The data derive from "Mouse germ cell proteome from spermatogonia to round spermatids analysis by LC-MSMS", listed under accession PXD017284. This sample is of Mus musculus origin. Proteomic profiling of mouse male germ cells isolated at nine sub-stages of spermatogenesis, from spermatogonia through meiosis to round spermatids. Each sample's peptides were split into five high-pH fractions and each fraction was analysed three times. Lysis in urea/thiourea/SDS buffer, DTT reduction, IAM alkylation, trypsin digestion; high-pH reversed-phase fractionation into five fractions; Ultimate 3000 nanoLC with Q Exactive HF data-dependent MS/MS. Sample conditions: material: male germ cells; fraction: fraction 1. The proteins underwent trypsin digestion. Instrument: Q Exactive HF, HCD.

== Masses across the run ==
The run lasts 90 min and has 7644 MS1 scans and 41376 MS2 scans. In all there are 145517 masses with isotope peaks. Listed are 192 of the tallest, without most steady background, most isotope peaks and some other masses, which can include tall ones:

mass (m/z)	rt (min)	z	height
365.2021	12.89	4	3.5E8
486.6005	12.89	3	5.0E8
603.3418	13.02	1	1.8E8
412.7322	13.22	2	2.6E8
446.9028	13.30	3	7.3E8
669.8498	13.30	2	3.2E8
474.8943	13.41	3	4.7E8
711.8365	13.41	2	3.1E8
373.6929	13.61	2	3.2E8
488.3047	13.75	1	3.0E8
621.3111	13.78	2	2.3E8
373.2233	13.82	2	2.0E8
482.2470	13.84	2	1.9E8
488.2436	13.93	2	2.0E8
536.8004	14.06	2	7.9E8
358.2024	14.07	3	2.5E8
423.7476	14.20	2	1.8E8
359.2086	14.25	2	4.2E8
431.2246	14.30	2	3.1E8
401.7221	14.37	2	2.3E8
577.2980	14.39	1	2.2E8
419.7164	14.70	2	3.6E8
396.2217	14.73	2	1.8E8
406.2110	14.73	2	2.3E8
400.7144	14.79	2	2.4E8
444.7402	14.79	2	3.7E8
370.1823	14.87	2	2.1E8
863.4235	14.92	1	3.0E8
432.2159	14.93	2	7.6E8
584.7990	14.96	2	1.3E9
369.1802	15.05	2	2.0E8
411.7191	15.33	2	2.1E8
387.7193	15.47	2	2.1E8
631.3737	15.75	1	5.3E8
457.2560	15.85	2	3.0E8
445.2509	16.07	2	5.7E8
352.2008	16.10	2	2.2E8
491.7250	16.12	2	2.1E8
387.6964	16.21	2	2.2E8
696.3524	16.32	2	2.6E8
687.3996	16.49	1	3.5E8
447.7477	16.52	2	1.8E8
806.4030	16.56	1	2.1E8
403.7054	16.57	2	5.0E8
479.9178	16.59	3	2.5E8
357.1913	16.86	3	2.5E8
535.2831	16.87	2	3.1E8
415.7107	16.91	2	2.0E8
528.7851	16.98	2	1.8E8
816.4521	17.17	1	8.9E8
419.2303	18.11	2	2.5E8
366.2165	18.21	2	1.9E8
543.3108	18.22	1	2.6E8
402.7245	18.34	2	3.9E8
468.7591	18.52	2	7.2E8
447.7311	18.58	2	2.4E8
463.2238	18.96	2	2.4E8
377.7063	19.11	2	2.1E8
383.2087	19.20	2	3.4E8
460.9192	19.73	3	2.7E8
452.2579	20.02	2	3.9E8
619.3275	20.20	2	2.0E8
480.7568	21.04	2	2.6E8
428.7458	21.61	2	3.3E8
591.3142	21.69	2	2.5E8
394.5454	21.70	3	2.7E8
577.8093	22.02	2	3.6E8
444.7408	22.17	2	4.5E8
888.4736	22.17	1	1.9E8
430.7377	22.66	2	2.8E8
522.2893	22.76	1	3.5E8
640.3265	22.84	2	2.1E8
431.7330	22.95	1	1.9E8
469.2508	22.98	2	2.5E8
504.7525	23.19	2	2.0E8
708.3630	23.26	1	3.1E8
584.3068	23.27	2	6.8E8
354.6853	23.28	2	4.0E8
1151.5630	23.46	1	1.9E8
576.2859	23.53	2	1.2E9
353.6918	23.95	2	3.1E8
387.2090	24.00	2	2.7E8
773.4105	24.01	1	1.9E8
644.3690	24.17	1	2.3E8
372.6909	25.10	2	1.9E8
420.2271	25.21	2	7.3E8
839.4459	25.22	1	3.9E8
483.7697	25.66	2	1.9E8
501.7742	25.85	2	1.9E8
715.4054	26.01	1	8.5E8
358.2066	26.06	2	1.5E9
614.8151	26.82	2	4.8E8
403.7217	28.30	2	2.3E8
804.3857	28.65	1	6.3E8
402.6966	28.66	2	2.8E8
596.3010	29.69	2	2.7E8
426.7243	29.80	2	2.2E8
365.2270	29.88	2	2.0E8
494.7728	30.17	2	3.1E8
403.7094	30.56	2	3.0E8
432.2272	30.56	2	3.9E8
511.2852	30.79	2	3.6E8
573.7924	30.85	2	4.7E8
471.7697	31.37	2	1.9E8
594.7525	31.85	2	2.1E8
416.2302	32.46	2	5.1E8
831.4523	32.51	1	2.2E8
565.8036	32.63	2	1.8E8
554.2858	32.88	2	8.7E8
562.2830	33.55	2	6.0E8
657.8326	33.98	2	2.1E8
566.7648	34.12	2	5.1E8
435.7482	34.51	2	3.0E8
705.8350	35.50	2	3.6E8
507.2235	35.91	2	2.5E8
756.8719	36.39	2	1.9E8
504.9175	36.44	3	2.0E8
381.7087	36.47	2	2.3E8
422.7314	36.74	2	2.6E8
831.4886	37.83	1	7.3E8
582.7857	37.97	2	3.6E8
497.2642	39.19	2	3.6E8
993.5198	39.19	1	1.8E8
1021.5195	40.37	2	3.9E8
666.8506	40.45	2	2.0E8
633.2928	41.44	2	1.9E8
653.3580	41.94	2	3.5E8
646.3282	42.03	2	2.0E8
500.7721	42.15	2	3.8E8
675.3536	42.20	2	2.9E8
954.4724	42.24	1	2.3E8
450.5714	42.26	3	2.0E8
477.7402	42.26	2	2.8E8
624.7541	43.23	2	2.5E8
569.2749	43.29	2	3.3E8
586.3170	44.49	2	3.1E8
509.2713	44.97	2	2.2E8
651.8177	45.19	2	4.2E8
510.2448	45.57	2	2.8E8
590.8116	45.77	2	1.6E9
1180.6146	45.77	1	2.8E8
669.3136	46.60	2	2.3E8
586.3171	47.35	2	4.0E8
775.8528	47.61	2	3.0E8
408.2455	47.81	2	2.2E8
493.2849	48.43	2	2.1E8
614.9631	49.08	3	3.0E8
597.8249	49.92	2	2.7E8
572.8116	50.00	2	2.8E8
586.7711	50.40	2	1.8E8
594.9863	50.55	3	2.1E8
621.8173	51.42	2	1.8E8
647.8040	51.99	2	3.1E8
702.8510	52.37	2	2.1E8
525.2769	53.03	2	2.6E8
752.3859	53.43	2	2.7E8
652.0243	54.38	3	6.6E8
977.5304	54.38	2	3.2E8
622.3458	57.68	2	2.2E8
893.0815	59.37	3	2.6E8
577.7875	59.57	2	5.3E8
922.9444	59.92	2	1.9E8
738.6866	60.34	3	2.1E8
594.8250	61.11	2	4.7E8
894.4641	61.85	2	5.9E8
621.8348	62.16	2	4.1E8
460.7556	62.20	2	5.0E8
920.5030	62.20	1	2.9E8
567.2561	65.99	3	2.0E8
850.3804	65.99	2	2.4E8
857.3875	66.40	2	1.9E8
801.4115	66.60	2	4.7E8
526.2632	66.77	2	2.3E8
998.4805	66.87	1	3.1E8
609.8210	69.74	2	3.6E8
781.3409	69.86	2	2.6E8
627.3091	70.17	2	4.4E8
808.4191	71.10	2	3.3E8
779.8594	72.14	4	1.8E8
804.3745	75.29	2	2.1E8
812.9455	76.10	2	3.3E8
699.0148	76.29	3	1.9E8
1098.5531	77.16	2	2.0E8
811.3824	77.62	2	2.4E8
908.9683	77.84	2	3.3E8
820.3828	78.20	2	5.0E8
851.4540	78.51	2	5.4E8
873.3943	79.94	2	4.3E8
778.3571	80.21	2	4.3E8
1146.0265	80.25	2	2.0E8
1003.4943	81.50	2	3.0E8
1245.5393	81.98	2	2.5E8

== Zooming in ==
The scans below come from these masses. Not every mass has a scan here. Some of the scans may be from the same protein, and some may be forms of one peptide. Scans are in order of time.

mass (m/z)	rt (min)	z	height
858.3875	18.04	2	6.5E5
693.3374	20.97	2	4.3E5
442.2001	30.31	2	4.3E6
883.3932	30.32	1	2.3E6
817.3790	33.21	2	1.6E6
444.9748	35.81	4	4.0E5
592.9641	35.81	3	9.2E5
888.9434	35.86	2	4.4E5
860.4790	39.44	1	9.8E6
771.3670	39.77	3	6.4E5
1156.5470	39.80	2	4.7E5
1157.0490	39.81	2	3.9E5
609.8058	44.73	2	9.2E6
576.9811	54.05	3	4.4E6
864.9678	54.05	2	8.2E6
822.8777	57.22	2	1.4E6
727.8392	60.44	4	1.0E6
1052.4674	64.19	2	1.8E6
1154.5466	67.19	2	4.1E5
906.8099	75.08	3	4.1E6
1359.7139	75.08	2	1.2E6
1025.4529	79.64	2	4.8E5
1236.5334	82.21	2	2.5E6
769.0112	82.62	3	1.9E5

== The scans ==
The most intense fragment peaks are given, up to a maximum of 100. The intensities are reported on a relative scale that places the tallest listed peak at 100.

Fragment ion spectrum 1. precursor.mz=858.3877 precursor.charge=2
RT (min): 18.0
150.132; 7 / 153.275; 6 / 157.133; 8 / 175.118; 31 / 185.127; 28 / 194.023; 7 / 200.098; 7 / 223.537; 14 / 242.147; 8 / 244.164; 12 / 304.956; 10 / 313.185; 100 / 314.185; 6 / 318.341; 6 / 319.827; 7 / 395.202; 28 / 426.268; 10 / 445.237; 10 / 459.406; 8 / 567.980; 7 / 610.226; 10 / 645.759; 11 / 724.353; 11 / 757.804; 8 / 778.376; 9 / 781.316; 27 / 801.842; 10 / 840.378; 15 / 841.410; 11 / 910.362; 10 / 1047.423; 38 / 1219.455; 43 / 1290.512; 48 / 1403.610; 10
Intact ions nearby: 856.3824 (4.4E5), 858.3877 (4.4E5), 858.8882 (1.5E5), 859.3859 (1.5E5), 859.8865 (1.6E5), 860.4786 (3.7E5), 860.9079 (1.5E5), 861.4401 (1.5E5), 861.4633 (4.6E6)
Peptide: LAQIAGDHEC[+57.0215]GSSSQR - near certain
Marked peaks: 157.133 [a2]; 175.118 [y1]; 185.127 [b2]; 242.147 [int QI]; 313.185 [b3]; 395.202 [b8-NH3++]; 426.268 [b4]; 610.226 [y11++]; 645.759 [y12++]; 757.804 [y14-NH3++]; 781.316 [y7]; 801.842 [y15++]; 910.362 [y8]; 1047.423 [y9]; 1219.455 [y11]; 1290.512 [y12]; 1403.610 [y13]

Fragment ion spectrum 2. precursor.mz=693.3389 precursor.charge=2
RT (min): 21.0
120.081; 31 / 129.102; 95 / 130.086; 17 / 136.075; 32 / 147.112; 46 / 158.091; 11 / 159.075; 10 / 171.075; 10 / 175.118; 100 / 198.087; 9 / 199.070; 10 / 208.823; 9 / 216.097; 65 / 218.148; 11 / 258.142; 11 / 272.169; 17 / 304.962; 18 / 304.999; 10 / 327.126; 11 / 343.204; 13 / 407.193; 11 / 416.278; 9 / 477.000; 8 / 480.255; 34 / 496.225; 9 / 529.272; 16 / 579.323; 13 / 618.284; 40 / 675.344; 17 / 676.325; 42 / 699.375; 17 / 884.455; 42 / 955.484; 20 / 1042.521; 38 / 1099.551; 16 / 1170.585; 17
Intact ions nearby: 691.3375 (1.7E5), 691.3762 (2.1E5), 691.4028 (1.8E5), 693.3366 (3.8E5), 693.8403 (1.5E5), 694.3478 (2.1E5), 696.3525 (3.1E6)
Peptide: SQQSAGQGLGEAPR - near certain
Marked peaks: 158.091 [y1-NH3]; 159.075 [int SA]; 175.118 [y1]; 198.087 [b2-H2O]; 199.070 [b2-NH3]; 216.097 [b2]; 272.169 [y2]; 327.126 [b3-NH3]; 343.204 [y3]; 529.272 [y5]; 699.375 [y7]; 884.455 [y9]; 955.484 [y10]; 1042.521 [y11]; 1170.585 [y12]

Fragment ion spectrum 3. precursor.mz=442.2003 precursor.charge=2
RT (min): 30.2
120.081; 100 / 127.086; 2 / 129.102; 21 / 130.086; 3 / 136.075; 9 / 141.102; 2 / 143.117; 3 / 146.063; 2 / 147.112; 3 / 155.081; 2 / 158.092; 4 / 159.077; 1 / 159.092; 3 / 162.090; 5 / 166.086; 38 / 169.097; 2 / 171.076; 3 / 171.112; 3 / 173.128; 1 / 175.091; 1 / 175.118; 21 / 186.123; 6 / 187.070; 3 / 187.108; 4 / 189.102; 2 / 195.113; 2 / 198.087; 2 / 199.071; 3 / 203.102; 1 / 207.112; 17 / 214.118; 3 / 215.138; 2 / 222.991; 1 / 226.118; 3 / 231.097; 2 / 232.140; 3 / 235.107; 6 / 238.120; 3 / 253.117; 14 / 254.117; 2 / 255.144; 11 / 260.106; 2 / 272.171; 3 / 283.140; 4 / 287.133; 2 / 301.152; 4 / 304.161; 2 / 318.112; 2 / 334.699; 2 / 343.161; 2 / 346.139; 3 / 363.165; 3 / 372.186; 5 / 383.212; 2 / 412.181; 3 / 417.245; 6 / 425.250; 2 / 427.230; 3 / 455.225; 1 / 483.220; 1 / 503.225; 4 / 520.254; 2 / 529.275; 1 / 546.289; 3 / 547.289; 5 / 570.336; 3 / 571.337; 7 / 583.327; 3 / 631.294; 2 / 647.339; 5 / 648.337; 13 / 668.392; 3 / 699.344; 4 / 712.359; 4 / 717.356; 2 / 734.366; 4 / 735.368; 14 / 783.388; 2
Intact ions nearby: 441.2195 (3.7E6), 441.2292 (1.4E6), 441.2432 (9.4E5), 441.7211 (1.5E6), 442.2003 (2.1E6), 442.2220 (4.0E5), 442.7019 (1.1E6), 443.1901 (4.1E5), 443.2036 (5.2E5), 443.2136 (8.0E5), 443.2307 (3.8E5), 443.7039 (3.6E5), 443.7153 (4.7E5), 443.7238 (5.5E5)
Peptide: GKDAMQSF - near certain
Marked peaks: 120.081 [imm F]; 159.077 [int DA-CO]; 166.086 [y1]; 169.097 [b2-NH3]; 186.123 [b2]; 187.070 [int DA]; 235.107 [y2-H2O]; 253.117 [y2]; 260.106 [int MQ]; 283.140 [b3-H2O]; 301.152 [b3]; 318.112 [int DAM]; 363.165 [y3-H2O]; 372.186 [b4]; 503.225 [b5]

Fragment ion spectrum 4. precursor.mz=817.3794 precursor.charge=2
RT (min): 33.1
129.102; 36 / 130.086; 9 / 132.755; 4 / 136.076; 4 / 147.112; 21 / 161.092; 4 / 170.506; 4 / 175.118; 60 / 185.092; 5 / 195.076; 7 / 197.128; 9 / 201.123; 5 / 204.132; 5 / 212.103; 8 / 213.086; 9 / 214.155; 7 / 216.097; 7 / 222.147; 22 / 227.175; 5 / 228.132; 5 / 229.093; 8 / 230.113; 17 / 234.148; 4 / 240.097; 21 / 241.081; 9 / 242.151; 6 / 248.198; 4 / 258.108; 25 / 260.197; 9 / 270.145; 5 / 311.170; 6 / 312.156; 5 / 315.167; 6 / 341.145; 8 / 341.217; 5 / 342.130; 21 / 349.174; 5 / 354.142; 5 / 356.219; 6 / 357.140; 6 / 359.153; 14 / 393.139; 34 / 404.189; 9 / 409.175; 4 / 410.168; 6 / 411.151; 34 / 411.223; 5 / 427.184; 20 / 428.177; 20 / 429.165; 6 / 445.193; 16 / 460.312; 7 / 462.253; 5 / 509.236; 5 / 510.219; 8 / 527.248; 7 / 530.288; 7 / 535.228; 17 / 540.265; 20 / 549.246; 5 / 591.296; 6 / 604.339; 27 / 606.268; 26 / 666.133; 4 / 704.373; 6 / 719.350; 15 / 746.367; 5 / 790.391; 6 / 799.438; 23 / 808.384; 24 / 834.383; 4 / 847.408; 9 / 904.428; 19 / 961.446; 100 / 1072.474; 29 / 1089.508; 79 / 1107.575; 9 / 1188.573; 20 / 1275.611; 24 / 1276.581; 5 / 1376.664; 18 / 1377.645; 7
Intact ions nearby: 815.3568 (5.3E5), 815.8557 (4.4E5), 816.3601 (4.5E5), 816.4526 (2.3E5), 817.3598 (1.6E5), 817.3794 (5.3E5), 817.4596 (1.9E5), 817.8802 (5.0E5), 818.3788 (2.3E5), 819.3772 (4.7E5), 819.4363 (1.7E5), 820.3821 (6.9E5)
Peptide: QETSVQGGGALAMNDR - near certain
Marked peaks: 175.118 [y1]; 228.132 [int VQ]; 230.113 [a2]; 240.097 [b2-H2O]; 241.081 [b2-NH3]; 242.151 [int GAL]; 258.108 [b2]; 315.167 [int SVQ]; 341.145 [b3-H2O]; 342.130 [b3-NH3]; 359.153 [b3]; 404.189 [y3]; 428.177 [b4-H2O]; 429.165 [b4-NH3]; 527.248 [b5-H2O]; 535.228 [y4]; 606.268 [y5]; 719.350 [y6]; 790.391 [y7]; 808.384 [p-H2O++]; 847.408 [y8]; 904.428 [y9]; 961.446 [y10]; 1072.474 [y11-NH3]; 1089.508 [y11]; 1188.573 [y12]; 1275.611 [y13]; 1376.664 [y14]

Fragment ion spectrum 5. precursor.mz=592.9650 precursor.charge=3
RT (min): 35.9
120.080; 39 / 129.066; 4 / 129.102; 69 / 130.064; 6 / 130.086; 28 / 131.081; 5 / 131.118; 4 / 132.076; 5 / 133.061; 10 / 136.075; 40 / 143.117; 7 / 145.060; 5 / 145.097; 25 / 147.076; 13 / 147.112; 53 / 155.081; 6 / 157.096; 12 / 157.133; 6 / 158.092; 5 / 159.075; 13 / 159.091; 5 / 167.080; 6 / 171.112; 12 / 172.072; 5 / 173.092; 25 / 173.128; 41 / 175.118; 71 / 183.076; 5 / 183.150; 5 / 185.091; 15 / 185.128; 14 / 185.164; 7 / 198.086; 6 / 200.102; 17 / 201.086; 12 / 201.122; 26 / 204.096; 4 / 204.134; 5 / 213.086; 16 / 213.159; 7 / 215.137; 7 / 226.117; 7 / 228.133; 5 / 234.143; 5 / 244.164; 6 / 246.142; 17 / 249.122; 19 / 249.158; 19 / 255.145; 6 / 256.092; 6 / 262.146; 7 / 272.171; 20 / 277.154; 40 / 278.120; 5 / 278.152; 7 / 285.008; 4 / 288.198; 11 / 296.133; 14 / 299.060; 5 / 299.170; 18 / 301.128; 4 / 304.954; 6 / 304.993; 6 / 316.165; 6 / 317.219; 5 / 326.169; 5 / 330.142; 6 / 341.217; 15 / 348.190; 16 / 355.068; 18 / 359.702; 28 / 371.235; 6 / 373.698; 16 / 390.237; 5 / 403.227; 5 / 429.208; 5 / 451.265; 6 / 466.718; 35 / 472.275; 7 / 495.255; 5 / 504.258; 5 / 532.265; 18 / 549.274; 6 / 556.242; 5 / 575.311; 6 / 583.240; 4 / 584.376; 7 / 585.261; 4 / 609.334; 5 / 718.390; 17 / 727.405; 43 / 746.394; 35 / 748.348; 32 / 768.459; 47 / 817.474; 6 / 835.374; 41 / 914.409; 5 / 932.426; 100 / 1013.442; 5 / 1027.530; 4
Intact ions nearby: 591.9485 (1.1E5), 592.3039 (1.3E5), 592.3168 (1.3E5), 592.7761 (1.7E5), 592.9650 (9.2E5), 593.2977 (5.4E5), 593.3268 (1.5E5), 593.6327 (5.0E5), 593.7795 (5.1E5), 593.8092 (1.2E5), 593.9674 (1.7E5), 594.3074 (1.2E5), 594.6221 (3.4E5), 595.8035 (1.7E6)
Peptide: SLLHGTHVPSSEEIDR - near certain
Marked peaks: 158.092 [y1-NH3]; 173.128 [a2]; 175.118 [y1]; 201.122 [b2]; 296.133 [int HGT]; 373.698 [b7++]; 403.227 [y3]; 451.265 [b4]; 466.718 [y8++]; 532.265 [y4]; 609.334 [b6]; 746.394 [b7]; 748.348 [y6]; 835.374 [y7]; 914.409 [y8-H2O]; 932.426 [y8]

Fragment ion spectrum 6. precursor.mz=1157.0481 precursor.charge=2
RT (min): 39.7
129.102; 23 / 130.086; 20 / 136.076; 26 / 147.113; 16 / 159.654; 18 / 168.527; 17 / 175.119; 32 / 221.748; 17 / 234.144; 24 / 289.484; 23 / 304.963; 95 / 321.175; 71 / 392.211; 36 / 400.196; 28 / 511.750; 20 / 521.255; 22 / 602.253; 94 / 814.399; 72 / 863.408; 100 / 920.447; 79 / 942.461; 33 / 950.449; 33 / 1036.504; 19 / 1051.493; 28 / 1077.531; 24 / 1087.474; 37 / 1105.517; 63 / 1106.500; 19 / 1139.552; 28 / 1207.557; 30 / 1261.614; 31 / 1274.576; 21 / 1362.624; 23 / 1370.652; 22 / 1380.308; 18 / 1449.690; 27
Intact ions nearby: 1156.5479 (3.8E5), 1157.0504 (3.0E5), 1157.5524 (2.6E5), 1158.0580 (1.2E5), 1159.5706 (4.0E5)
Peptide: RQDSDLVQYGVTSPSSAEASSK as its M+1 isotope - near certain
Marked peaks: 129.102 [y1-H2O]; 130.086 [y1-NH3]; 136.076 [imm Y]; 147.113 [y1]; 234.144 [y2]; 321.175 [y3]; 392.211 [y4]; 400.196 [b3]; 521.255 [y5]; 602.253 [b5]; 814.399 [b7]; 863.408 [y9]; 942.461 [b8]; 950.449 [y10]; 1051.493 [y11]; 1077.531 [a9]; 1105.517 [b9]; 1207.557 [y13]; 1261.614 [b11]; 1370.652 [y14]; 1449.690 [b13]

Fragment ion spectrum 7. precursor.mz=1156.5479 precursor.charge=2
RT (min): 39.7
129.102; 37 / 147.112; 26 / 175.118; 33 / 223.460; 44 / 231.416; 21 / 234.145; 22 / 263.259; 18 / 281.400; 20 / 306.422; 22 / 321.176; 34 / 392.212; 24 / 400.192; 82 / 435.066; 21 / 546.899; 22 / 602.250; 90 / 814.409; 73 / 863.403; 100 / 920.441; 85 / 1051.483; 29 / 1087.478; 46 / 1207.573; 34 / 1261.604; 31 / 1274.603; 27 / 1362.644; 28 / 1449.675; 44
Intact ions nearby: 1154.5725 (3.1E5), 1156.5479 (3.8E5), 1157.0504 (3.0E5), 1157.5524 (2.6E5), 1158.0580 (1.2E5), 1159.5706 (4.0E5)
Peptide: RQDSDLVQYGVTSPSSAEASSK - near certain
Marked peaks: 129.102 [y1-H2O]; 147.112 [y1]; 234.145 [y2]; 321.176 [y3]; 392.212 [y4]; 400.192 [b3]; 602.250 [b5]; 814.409 [b7]; 863.403 [y9]; 1051.483 [y11]; 1207.573 [y13]; 1261.604 [b11]; 1362.644 [b12]; 1449.675 [b13]

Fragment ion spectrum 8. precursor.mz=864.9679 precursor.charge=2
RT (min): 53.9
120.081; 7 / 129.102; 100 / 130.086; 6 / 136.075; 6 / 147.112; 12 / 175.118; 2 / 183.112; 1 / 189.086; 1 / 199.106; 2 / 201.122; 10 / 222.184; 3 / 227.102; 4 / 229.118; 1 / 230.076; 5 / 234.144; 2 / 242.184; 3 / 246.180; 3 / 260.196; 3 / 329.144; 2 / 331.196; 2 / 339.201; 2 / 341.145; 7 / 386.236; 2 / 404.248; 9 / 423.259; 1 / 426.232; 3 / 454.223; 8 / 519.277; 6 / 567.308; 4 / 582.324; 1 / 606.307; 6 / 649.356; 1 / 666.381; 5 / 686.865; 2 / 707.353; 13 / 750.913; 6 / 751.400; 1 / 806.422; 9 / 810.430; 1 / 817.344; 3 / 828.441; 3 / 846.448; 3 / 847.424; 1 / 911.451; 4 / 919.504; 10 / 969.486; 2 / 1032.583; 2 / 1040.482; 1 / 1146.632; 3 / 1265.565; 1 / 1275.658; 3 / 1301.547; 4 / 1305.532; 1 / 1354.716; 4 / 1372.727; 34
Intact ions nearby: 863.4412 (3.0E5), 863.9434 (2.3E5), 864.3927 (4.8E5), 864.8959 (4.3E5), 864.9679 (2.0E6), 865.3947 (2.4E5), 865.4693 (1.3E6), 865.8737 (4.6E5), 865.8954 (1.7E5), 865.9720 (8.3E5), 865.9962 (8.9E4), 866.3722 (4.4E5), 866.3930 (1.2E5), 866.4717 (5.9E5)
Peptide: DLKPENILVTSN[+0.9840]GTVK - near certain
Marked peaks: 129.102 [y1-H2O]; 130.086 [y1-NH3]; 147.112 [y1]; 189.086 [int TS]; 199.106 [int PE-CO]; 201.122 [a2]; 227.102 [int PE]; 229.118 [b2]; 242.184 [int LK]; 246.180 [y2]; 339.201 [b3-H2O]; 341.145 [int PEN]; 386.236 [y4-H2O]; 404.248 [y4]; 519.277 [y5]; 567.308 [int PENIL]; 606.307 [y6]; 666.381 [int PENILV]; 686.865 [y13++]; 707.353 [y7]; 750.913 [y14++]; 806.422 [y8]; 810.430 [b7]; 919.504 [y9]; 1032.583 [y10]; 1146.632 [y11]; 1354.716 [y13-H2O]; 1372.727 [y13]

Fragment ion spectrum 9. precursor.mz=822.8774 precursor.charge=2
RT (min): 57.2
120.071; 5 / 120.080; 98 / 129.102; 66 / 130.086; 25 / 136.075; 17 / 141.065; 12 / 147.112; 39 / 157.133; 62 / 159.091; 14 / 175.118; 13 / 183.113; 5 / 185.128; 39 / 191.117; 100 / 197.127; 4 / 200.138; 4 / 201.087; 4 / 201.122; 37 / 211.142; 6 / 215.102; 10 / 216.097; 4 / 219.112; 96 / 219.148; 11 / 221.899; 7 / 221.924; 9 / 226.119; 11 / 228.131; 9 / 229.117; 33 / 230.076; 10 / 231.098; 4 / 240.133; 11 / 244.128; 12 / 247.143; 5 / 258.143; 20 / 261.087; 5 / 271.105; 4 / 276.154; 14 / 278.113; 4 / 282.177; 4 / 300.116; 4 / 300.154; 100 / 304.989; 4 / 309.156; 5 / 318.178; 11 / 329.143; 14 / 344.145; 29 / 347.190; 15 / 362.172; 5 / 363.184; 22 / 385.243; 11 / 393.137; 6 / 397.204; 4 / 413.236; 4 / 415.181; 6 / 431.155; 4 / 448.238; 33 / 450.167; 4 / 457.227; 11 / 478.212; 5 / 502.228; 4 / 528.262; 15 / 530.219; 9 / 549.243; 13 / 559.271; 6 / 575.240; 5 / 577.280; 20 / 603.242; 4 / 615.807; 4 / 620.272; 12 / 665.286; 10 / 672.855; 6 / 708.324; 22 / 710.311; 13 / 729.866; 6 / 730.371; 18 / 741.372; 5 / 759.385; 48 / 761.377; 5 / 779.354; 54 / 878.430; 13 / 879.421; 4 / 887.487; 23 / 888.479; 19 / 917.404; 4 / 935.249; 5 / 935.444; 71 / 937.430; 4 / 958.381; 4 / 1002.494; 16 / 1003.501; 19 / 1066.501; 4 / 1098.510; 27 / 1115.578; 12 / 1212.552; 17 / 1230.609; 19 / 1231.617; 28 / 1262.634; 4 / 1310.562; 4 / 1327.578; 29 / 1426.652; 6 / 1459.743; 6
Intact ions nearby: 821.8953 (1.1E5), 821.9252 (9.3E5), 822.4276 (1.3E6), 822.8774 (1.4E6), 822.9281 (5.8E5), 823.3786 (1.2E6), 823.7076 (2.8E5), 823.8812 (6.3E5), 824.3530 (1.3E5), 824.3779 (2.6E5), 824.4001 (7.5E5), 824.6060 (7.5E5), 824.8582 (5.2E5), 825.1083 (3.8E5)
Peptide: AFVDNYGVAMETAEK - near certain
Marked peaks: 120.080 [imm F]; 129.102 [y1-H2O]; 130.086 [y1-NH3]; 136.075 [imm Y]; 147.112 [y1]; 191.117 [a2]; 201.087 [int AE]; 215.102 [int VD]; 219.112 [b2]; 219.148 [int FV-CO]; 230.076 [int DN]; 231.098 [int ET]; 247.143 [int FV]; 258.143 [y2-H2O]; 261.087 [int ME]; 276.154 [y2]; 278.113 [int NY]; 318.178 [b3]; 329.143 [int VDN]; 347.190 [y3]; 362.172 [int FVD]; 393.137 [int DNY]; 448.238 [y4]; 530.219 [b5-NH3]; 559.271 [y5-H2O]; 577.280 [y5]; 708.324 [y6]; 710.311 [b6]; 779.354 [y7]; 878.430 [y8]; 935.444 [y9]; 937.430 [b9]; 1098.510 [y10]; 1212.552 [y11]; 1310.562 [y12-NH3]; 1327.578 [y12]; 1426.652 [y13]

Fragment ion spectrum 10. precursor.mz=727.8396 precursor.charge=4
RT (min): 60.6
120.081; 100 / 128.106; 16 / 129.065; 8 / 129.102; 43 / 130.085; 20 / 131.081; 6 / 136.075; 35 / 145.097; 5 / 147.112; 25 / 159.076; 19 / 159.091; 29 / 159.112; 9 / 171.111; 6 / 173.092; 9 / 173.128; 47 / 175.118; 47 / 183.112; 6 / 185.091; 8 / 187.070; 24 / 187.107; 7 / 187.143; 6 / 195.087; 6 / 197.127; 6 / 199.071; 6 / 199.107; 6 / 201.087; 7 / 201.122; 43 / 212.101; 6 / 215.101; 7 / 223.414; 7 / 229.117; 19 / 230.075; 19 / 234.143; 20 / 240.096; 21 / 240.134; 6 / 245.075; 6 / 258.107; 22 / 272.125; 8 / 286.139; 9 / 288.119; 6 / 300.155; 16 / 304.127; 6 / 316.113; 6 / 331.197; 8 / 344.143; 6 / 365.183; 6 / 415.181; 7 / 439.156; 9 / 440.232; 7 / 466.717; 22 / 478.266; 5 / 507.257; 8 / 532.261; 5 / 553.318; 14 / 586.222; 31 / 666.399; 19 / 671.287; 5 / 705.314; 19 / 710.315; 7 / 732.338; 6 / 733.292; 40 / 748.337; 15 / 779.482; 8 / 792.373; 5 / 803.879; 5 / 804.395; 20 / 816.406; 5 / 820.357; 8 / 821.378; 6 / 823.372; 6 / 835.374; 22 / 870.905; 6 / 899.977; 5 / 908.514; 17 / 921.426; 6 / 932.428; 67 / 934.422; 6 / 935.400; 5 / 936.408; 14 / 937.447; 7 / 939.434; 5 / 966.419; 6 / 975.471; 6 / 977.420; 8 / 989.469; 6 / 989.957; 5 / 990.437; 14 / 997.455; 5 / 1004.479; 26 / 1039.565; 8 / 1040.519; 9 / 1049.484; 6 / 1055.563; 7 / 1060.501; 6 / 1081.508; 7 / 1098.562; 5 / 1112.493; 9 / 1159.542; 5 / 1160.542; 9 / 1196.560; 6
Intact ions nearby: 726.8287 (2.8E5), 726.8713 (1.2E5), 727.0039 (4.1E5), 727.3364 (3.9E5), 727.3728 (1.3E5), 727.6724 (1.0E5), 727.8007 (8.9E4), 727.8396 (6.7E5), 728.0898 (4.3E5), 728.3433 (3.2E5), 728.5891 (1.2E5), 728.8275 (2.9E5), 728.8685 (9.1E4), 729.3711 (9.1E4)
Against scan 5, the neutral mass is about 1131.46 Da heavier. Recurring here: scan 5's y1, y6, y7, y8 and y8++. Moved by the same mass, divided by the ion's charge: scan 5's b7++ to 939.434 (b17++ here).
Peptide: HGEDFFPTSNSLLHGTHVPSSEEIDR - very likely
Marked peaks: 120.081 [imm F]; 175.118 [y1]; 195.087 [b2]; 272.125 [int PSS]; 286.139 [int PTS]; 439.156 [b4]; 466.717 [y8++]; 586.222 [b5]; 732.338 [y13++]; 733.292 [b6]; 748.337 [y6]; 835.374 [y7]; 870.905 [b16++]; 932.428 [y8]; 937.447 [y17-NH3++]; 939.434 [b17++]; 989.469 [y18++]
Another precursor seems to contribute: VDEAMELIIAHGR (2+), giving 215.101 [b2]; 344.143 [b3]; 415.181 [b4]; 440.232 [y4]; 553.318 [y5]; 666.399 [y6]; 779.482 [y7]; 1039.565 [y9]

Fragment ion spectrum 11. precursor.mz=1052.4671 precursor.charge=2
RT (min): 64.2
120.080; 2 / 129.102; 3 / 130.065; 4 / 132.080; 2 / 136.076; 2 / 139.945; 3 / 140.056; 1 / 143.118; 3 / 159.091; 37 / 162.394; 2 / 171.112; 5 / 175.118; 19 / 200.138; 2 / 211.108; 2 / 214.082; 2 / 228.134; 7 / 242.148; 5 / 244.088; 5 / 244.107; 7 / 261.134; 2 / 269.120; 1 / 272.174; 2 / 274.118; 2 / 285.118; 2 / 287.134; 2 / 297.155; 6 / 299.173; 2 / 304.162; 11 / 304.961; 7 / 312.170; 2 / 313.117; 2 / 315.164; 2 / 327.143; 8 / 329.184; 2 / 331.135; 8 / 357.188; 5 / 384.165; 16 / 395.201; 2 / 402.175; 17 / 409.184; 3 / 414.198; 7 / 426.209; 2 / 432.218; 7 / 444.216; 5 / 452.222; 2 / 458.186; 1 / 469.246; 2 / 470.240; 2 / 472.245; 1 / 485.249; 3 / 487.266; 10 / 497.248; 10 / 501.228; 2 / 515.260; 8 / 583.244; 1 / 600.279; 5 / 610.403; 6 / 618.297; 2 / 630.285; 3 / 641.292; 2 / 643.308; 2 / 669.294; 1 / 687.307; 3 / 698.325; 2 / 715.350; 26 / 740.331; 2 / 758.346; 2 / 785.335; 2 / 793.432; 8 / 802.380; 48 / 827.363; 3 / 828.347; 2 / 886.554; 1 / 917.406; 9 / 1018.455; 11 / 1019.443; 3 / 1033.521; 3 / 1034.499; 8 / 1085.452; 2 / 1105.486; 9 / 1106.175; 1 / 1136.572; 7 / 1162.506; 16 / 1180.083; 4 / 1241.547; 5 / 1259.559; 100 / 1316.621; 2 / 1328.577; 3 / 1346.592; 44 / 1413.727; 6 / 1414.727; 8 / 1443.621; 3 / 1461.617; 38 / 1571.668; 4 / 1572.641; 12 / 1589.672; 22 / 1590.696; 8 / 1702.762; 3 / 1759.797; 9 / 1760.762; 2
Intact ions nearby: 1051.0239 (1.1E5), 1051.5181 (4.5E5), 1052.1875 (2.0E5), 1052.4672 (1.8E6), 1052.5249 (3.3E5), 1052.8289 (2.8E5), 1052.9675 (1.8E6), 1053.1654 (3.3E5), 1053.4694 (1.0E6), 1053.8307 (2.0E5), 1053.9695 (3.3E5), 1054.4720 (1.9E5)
Peptide: ASWGLQDSPGSTDSPWQER - near certain
Marked peaks: 143.118 [int GL-CO]; 159.091 [imm W]; 171.112 [int GL]; 175.118 [y1]; 242.148 [int LQ]; 244.107 [int WG]; 274.118 [int SW]; 287.134 [y2-NH3]; 299.173 [int GLQ]; 304.162 [y2]; 327.143 [b3-H2O]; 357.188 [int WGL]; 384.165 [b4-H2O]; 402.175 [b4]; 414.198 [int GLQD]; 432.218 [y3]; 458.186 [int PGSTD]; 485.249 [int WGLQ]; 487.266 [a5]; 497.248 [b5-H2O]; 515.260 [b5]; 618.297 [y4]; 630.285 [y11++]; 698.325 [y5-NH3]; 715.350 [y5]; 740.331 [b7-H2O]; 758.346 [b7]; 802.380 [y6]; 827.363 [b8-H2O]; 828.347 [b8-NH3]; 917.406 [y7]; 1018.455 [y8]; 1105.486 [y9]; 1162.506 [y10]; 1241.547 [y11-H2O]; 1259.559 [y11]; 1328.577 [y12-H2O]; 1346.592 [y12]; 1461.617 [y13]; 1571.668 [y14-H2O]; 1572.641 [y14-NH3]; 1589.672 [y14]; 1702.762 [y15]

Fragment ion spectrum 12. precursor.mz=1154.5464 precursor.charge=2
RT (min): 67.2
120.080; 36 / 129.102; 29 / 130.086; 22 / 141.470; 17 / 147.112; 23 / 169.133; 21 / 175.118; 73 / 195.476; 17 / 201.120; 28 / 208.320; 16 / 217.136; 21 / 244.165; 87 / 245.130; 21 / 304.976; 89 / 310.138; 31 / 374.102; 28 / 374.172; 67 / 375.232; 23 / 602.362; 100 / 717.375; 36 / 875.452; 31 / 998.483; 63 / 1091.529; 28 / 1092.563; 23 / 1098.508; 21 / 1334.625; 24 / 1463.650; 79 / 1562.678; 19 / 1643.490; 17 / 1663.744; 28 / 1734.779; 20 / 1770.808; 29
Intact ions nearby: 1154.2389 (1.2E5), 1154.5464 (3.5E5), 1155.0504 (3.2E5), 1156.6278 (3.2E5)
Peptide: LMELSATVENETDTGDAGVSLR - near certain
Marked peaks: 175.118 [y1]; 201.120 [int LS]; 217.136 [a2]; 245.130 [b2]; 374.172 [b3]; 375.232 [y3]; 602.362 [y6]; 717.375 [y7]; 875.452 [y9]; 1091.529 [y11]; 1334.625 [y13]; 1463.650 [y14]; 1663.744 [y16]; 1734.779 [y17]

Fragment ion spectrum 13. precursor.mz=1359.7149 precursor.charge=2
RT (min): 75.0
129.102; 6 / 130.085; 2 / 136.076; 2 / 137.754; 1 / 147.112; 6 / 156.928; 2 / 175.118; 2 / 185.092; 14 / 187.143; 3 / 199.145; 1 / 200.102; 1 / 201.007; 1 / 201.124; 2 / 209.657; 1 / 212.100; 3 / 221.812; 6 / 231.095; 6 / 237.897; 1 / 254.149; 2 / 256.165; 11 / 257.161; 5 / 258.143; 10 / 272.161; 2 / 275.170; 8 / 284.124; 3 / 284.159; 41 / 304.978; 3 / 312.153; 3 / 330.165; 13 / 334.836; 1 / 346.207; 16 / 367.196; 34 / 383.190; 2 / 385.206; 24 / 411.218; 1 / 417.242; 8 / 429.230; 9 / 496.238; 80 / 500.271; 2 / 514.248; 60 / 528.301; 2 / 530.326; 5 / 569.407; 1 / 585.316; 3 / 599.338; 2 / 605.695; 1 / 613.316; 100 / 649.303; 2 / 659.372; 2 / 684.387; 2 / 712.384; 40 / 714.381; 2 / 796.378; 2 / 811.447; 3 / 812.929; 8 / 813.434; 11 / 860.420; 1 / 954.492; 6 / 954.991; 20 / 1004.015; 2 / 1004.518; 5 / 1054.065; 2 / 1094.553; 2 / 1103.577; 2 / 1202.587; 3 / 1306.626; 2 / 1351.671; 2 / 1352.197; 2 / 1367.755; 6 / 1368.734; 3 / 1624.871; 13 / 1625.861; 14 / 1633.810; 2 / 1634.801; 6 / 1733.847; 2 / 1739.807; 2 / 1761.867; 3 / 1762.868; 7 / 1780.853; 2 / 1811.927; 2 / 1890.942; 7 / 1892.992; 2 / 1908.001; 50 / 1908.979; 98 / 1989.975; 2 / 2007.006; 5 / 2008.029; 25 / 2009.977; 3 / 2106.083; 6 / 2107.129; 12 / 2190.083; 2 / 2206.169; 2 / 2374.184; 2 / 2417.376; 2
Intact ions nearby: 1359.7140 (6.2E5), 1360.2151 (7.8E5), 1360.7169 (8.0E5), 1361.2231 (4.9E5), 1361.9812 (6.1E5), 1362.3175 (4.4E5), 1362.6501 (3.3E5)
Peptide: [+42.0106]-AAVTEVVVPADGAEARPLAAEELAAQK - near certain
Marked peaks: 129.102 [y1-H2O]; 130.085 [y1-NH3]; 147.112 [y1]; 185.092 [b2]; 199.145 [int VV]; 200.102 [int AQ]; 201.124 [int VT]; 231.095 [int TE]; 254.149 [int AVT-H2O]; 256.165 [a3]; 257.161 [y2-H2O]; 258.143 [y2-NH3]; 272.161 [int AVT]; 275.170 [y2]; 284.124 [int PAD]; 284.159 [b3]; 312.153 [int VTE-H2O]; 330.165 [int VTE]; 346.207 [y3]; 367.196 [b4-H2O]; 383.190 [int VPAD]; 385.206 [b4]; 417.242 [y4]; 429.230 [int VTEV]; 496.238 [b5-H2O]; 514.248 [b5]; 530.326 [y5]; 613.316 [b6]; 659.372 [y6]; 684.387 [y13++]; 712.384 [b7]; 811.447 [b8]; 812.929 [y16++]; 813.434 [y16++ M+1]; 954.492 [y19++]; 1004.015 [y20++]; 1094.553 [b11]; 1351.671 [b14]; 1367.755 [y13]; 1624.871 [y16]; 1625.861 [y16 M+1]; 1890.942 [y19-NH3]; 1908.001 [y19]; 1989.975 [y20-NH3]; 2007.006 [y20]; 2106.083 [y21]

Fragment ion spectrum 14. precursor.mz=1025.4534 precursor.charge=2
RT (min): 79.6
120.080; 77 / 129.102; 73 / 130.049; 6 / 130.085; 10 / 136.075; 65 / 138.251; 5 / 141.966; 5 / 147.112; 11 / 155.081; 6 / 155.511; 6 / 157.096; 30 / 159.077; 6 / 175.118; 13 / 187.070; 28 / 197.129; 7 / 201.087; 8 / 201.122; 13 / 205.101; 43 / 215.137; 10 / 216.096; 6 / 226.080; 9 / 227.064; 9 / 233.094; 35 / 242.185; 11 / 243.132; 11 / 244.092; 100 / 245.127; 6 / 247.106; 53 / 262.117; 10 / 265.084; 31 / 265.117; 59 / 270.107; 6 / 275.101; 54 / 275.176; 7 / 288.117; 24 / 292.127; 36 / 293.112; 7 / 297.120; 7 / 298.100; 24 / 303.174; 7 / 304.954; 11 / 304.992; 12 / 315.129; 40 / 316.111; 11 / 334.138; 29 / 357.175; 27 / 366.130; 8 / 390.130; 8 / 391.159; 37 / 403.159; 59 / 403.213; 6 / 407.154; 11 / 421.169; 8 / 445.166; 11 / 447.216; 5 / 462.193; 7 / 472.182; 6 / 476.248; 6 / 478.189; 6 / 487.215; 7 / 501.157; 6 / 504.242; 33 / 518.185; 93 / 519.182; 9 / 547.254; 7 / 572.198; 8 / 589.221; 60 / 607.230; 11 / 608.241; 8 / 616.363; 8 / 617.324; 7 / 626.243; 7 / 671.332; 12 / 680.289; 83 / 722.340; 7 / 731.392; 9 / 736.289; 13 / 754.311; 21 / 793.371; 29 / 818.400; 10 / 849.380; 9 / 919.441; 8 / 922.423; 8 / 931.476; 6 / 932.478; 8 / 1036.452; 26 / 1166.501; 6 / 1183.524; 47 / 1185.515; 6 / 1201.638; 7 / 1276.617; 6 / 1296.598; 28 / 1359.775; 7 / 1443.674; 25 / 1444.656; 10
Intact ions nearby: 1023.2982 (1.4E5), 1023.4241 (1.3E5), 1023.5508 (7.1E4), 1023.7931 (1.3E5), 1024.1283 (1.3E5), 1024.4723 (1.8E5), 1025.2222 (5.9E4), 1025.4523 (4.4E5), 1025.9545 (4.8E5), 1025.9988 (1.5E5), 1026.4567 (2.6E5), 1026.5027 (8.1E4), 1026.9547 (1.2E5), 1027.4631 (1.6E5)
Peptide: EYQDAFLFNELKGETMD - near certain
Marked peaks: 120.080 [imm F]; 136.075 [imm Y]; 159.077 [int DA-CO]; 187.070 [int DA]; 205.101 [int TM-CO]; 215.137 [int EL-CO]; 216.096 [int QD-CO]; 233.094 [int TM]; 242.185 [int LK]; 243.132 [int EL]; 244.092 [int QD]; 262.117 [int FN]; 265.084 [y2]; 265.117 [a2]; 270.107 [int GET-H2O]; 275.101 [b2-H2O]; 288.117 [int GET]; 292.127 [int YQ]; 293.112 [b2]; 315.129 [int QDA]; 334.138 [int DAF]; 357.175 [int NEL]; 366.130 [y3]; 391.159 [int FNE]; 403.159 [b3-H2O]; 407.154 [int YQD]; 421.169 [b3]; 462.193 [int QDAF]; 478.189 [int YQDA]; 504.242 [int LFNE]; 518.185 [b4-H2O]; 589.221 [b5-H2O]; 607.230 [b5]; 680.289 [y6]; 722.340 [y12++]; 736.289 [b6-H2O]; 793.371 [y7]; 849.380 [b7-H2O]; 1036.452 [y9]; 1166.501 [y10-NH3]; 1183.524 [y10]; 1296.598 [y11]; 1443.674 [y12]

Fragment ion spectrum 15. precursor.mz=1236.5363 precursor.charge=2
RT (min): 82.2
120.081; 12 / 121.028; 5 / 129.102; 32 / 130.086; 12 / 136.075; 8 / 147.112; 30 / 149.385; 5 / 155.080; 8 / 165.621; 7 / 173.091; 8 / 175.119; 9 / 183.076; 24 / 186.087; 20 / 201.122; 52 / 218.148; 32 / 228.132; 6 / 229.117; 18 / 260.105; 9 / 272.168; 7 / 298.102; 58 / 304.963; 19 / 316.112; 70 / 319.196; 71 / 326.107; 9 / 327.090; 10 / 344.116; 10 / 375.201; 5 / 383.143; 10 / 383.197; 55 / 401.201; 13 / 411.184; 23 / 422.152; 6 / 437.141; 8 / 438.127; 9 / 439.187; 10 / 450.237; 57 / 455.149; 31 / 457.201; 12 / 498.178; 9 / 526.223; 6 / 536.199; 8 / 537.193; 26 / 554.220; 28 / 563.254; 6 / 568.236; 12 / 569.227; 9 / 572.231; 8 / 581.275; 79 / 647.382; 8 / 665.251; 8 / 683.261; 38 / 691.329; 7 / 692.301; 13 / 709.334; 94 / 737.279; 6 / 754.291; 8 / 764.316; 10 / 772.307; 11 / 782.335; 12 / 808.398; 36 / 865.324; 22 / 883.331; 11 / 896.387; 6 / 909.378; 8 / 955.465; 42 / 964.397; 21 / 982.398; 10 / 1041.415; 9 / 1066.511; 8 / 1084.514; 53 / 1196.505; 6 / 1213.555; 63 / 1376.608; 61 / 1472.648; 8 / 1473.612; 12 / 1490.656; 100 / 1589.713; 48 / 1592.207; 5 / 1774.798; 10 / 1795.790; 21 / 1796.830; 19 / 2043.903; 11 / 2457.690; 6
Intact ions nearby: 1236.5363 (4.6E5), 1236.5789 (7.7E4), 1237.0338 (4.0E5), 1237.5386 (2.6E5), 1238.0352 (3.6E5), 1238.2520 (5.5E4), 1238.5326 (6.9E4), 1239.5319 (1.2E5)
Peptide: no confident match

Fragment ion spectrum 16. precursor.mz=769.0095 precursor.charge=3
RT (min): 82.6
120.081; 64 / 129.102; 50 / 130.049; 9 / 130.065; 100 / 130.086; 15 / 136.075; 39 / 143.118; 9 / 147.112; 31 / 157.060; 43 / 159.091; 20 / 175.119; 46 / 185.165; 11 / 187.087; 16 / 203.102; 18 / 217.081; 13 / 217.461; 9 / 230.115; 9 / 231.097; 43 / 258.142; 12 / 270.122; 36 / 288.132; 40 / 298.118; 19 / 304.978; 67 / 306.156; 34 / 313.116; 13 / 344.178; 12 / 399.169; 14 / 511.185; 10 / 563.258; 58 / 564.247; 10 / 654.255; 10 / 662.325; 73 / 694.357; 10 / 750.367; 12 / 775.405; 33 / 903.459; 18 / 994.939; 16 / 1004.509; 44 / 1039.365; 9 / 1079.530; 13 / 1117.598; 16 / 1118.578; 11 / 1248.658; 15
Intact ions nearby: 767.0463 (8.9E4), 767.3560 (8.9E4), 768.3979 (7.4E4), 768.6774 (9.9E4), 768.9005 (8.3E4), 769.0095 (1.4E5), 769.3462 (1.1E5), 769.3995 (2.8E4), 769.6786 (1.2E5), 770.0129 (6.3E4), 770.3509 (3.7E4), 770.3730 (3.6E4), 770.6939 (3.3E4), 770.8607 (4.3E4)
Peptide: EWTEEEDHMLTQLVQEMR as its M+1 isotope - near certain
Marked peaks: 159.091 [imm W]; 175.119 [y1]; 288.132 [a2]; 298.118 [b2-H2O]; 306.156 [y2]; 399.169 [b3-H2O]; 563.258 [y4]; 662.325 [y5]; 775.405 [y6]; 903.459 [y7]; 994.939 [y16++]; 1004.509 [y8]; 1117.598 [y9]; 1248.658 [y10]

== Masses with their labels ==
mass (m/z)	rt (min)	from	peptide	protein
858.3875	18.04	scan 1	LAQIAGDHEC[+57.0215]GSSSQR	Lemd3
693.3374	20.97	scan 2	SQQSAGQGLGEAPR	Bcr
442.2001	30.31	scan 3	GKDAMQSF	Wbp2
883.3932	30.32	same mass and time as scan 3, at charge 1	GKDAMQSF	Wbp2
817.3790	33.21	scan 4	QETSVQGGGALAMNDR	Lemd3
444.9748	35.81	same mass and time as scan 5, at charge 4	SLLHGTHVPSSEEIDR	Syf2
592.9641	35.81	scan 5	SLLHGTHVPSSEEIDR	Syf2
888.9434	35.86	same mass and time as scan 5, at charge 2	SLLHGTHVPSSEEIDR	Syf2
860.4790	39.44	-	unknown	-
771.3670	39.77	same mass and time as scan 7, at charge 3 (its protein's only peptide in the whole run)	RQDSDLVQYGVTSPSSAEASSK	Cbx8 (rests on one peptide)
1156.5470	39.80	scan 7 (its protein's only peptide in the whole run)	RQDSDLVQYGVTSPSSAEASSK	Cbx8 (rests on one peptide)
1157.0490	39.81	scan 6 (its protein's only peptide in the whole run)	RQDSDLVQYGVTSPSSAEASSK as its M+1 isotope	Cbx8 (rests on one peptide)
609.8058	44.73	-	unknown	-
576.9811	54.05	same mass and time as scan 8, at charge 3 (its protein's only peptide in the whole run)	DLKPENILVTSN[+0.9840]GTVK	Cdk4 (rests on one peptide)
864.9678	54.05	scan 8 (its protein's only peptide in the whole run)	DLKPENILVTSN[+0.9840]GTVK	Cdk4 (rests on one peptide)
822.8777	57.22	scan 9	AFVDNYGVAMETAEK	Bcr
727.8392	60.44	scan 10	HGEDFFPTSNSLLHGTHVPSSEEIDR	Syf2
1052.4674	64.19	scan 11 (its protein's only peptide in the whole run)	ASWGLQDSPGSTDSPWQER	Incenp (rests on one peptide)
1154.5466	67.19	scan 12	LMELSATVENETDTGDAGVSLR	Cep170
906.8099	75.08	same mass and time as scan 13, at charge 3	[+42.0106]-AAVTEVVVPADGAEARPLAAEELAAQK	Syf2
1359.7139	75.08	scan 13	[+42.0106]-AAVTEVVVPADGAEARPLAAEELAAQK	Syf2
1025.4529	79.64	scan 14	EYQDAFLFNELKGETMD	Ruvbl2
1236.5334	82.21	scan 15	unknown	-
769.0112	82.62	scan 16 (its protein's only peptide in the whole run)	EWTEEEDHMLTQLVQEMR as its M+1 isotope	Snapc4 (rests on one peptide)

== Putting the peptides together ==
- Scans 1 and 4: 2 peptides of Inner nuclear membrane protein Man1 (Lemd3, Q9WU40). These scans cover residues 313-328 and 548-563 of its 921 residues.
- Scans 2 and 9: 2 peptides of Breakpoint cluster region protein (Bcr, Q6PAJ1). These scans cover residues 216-229 and 592-606 of its 1270 residues.
- Scans 5, 10 and 13: 3 peptides of Pre-mRNA-splicing factor SYF2 (Syf2, Q9D198). These scans cover residues 2-28 and 155-180 of its 242 residues.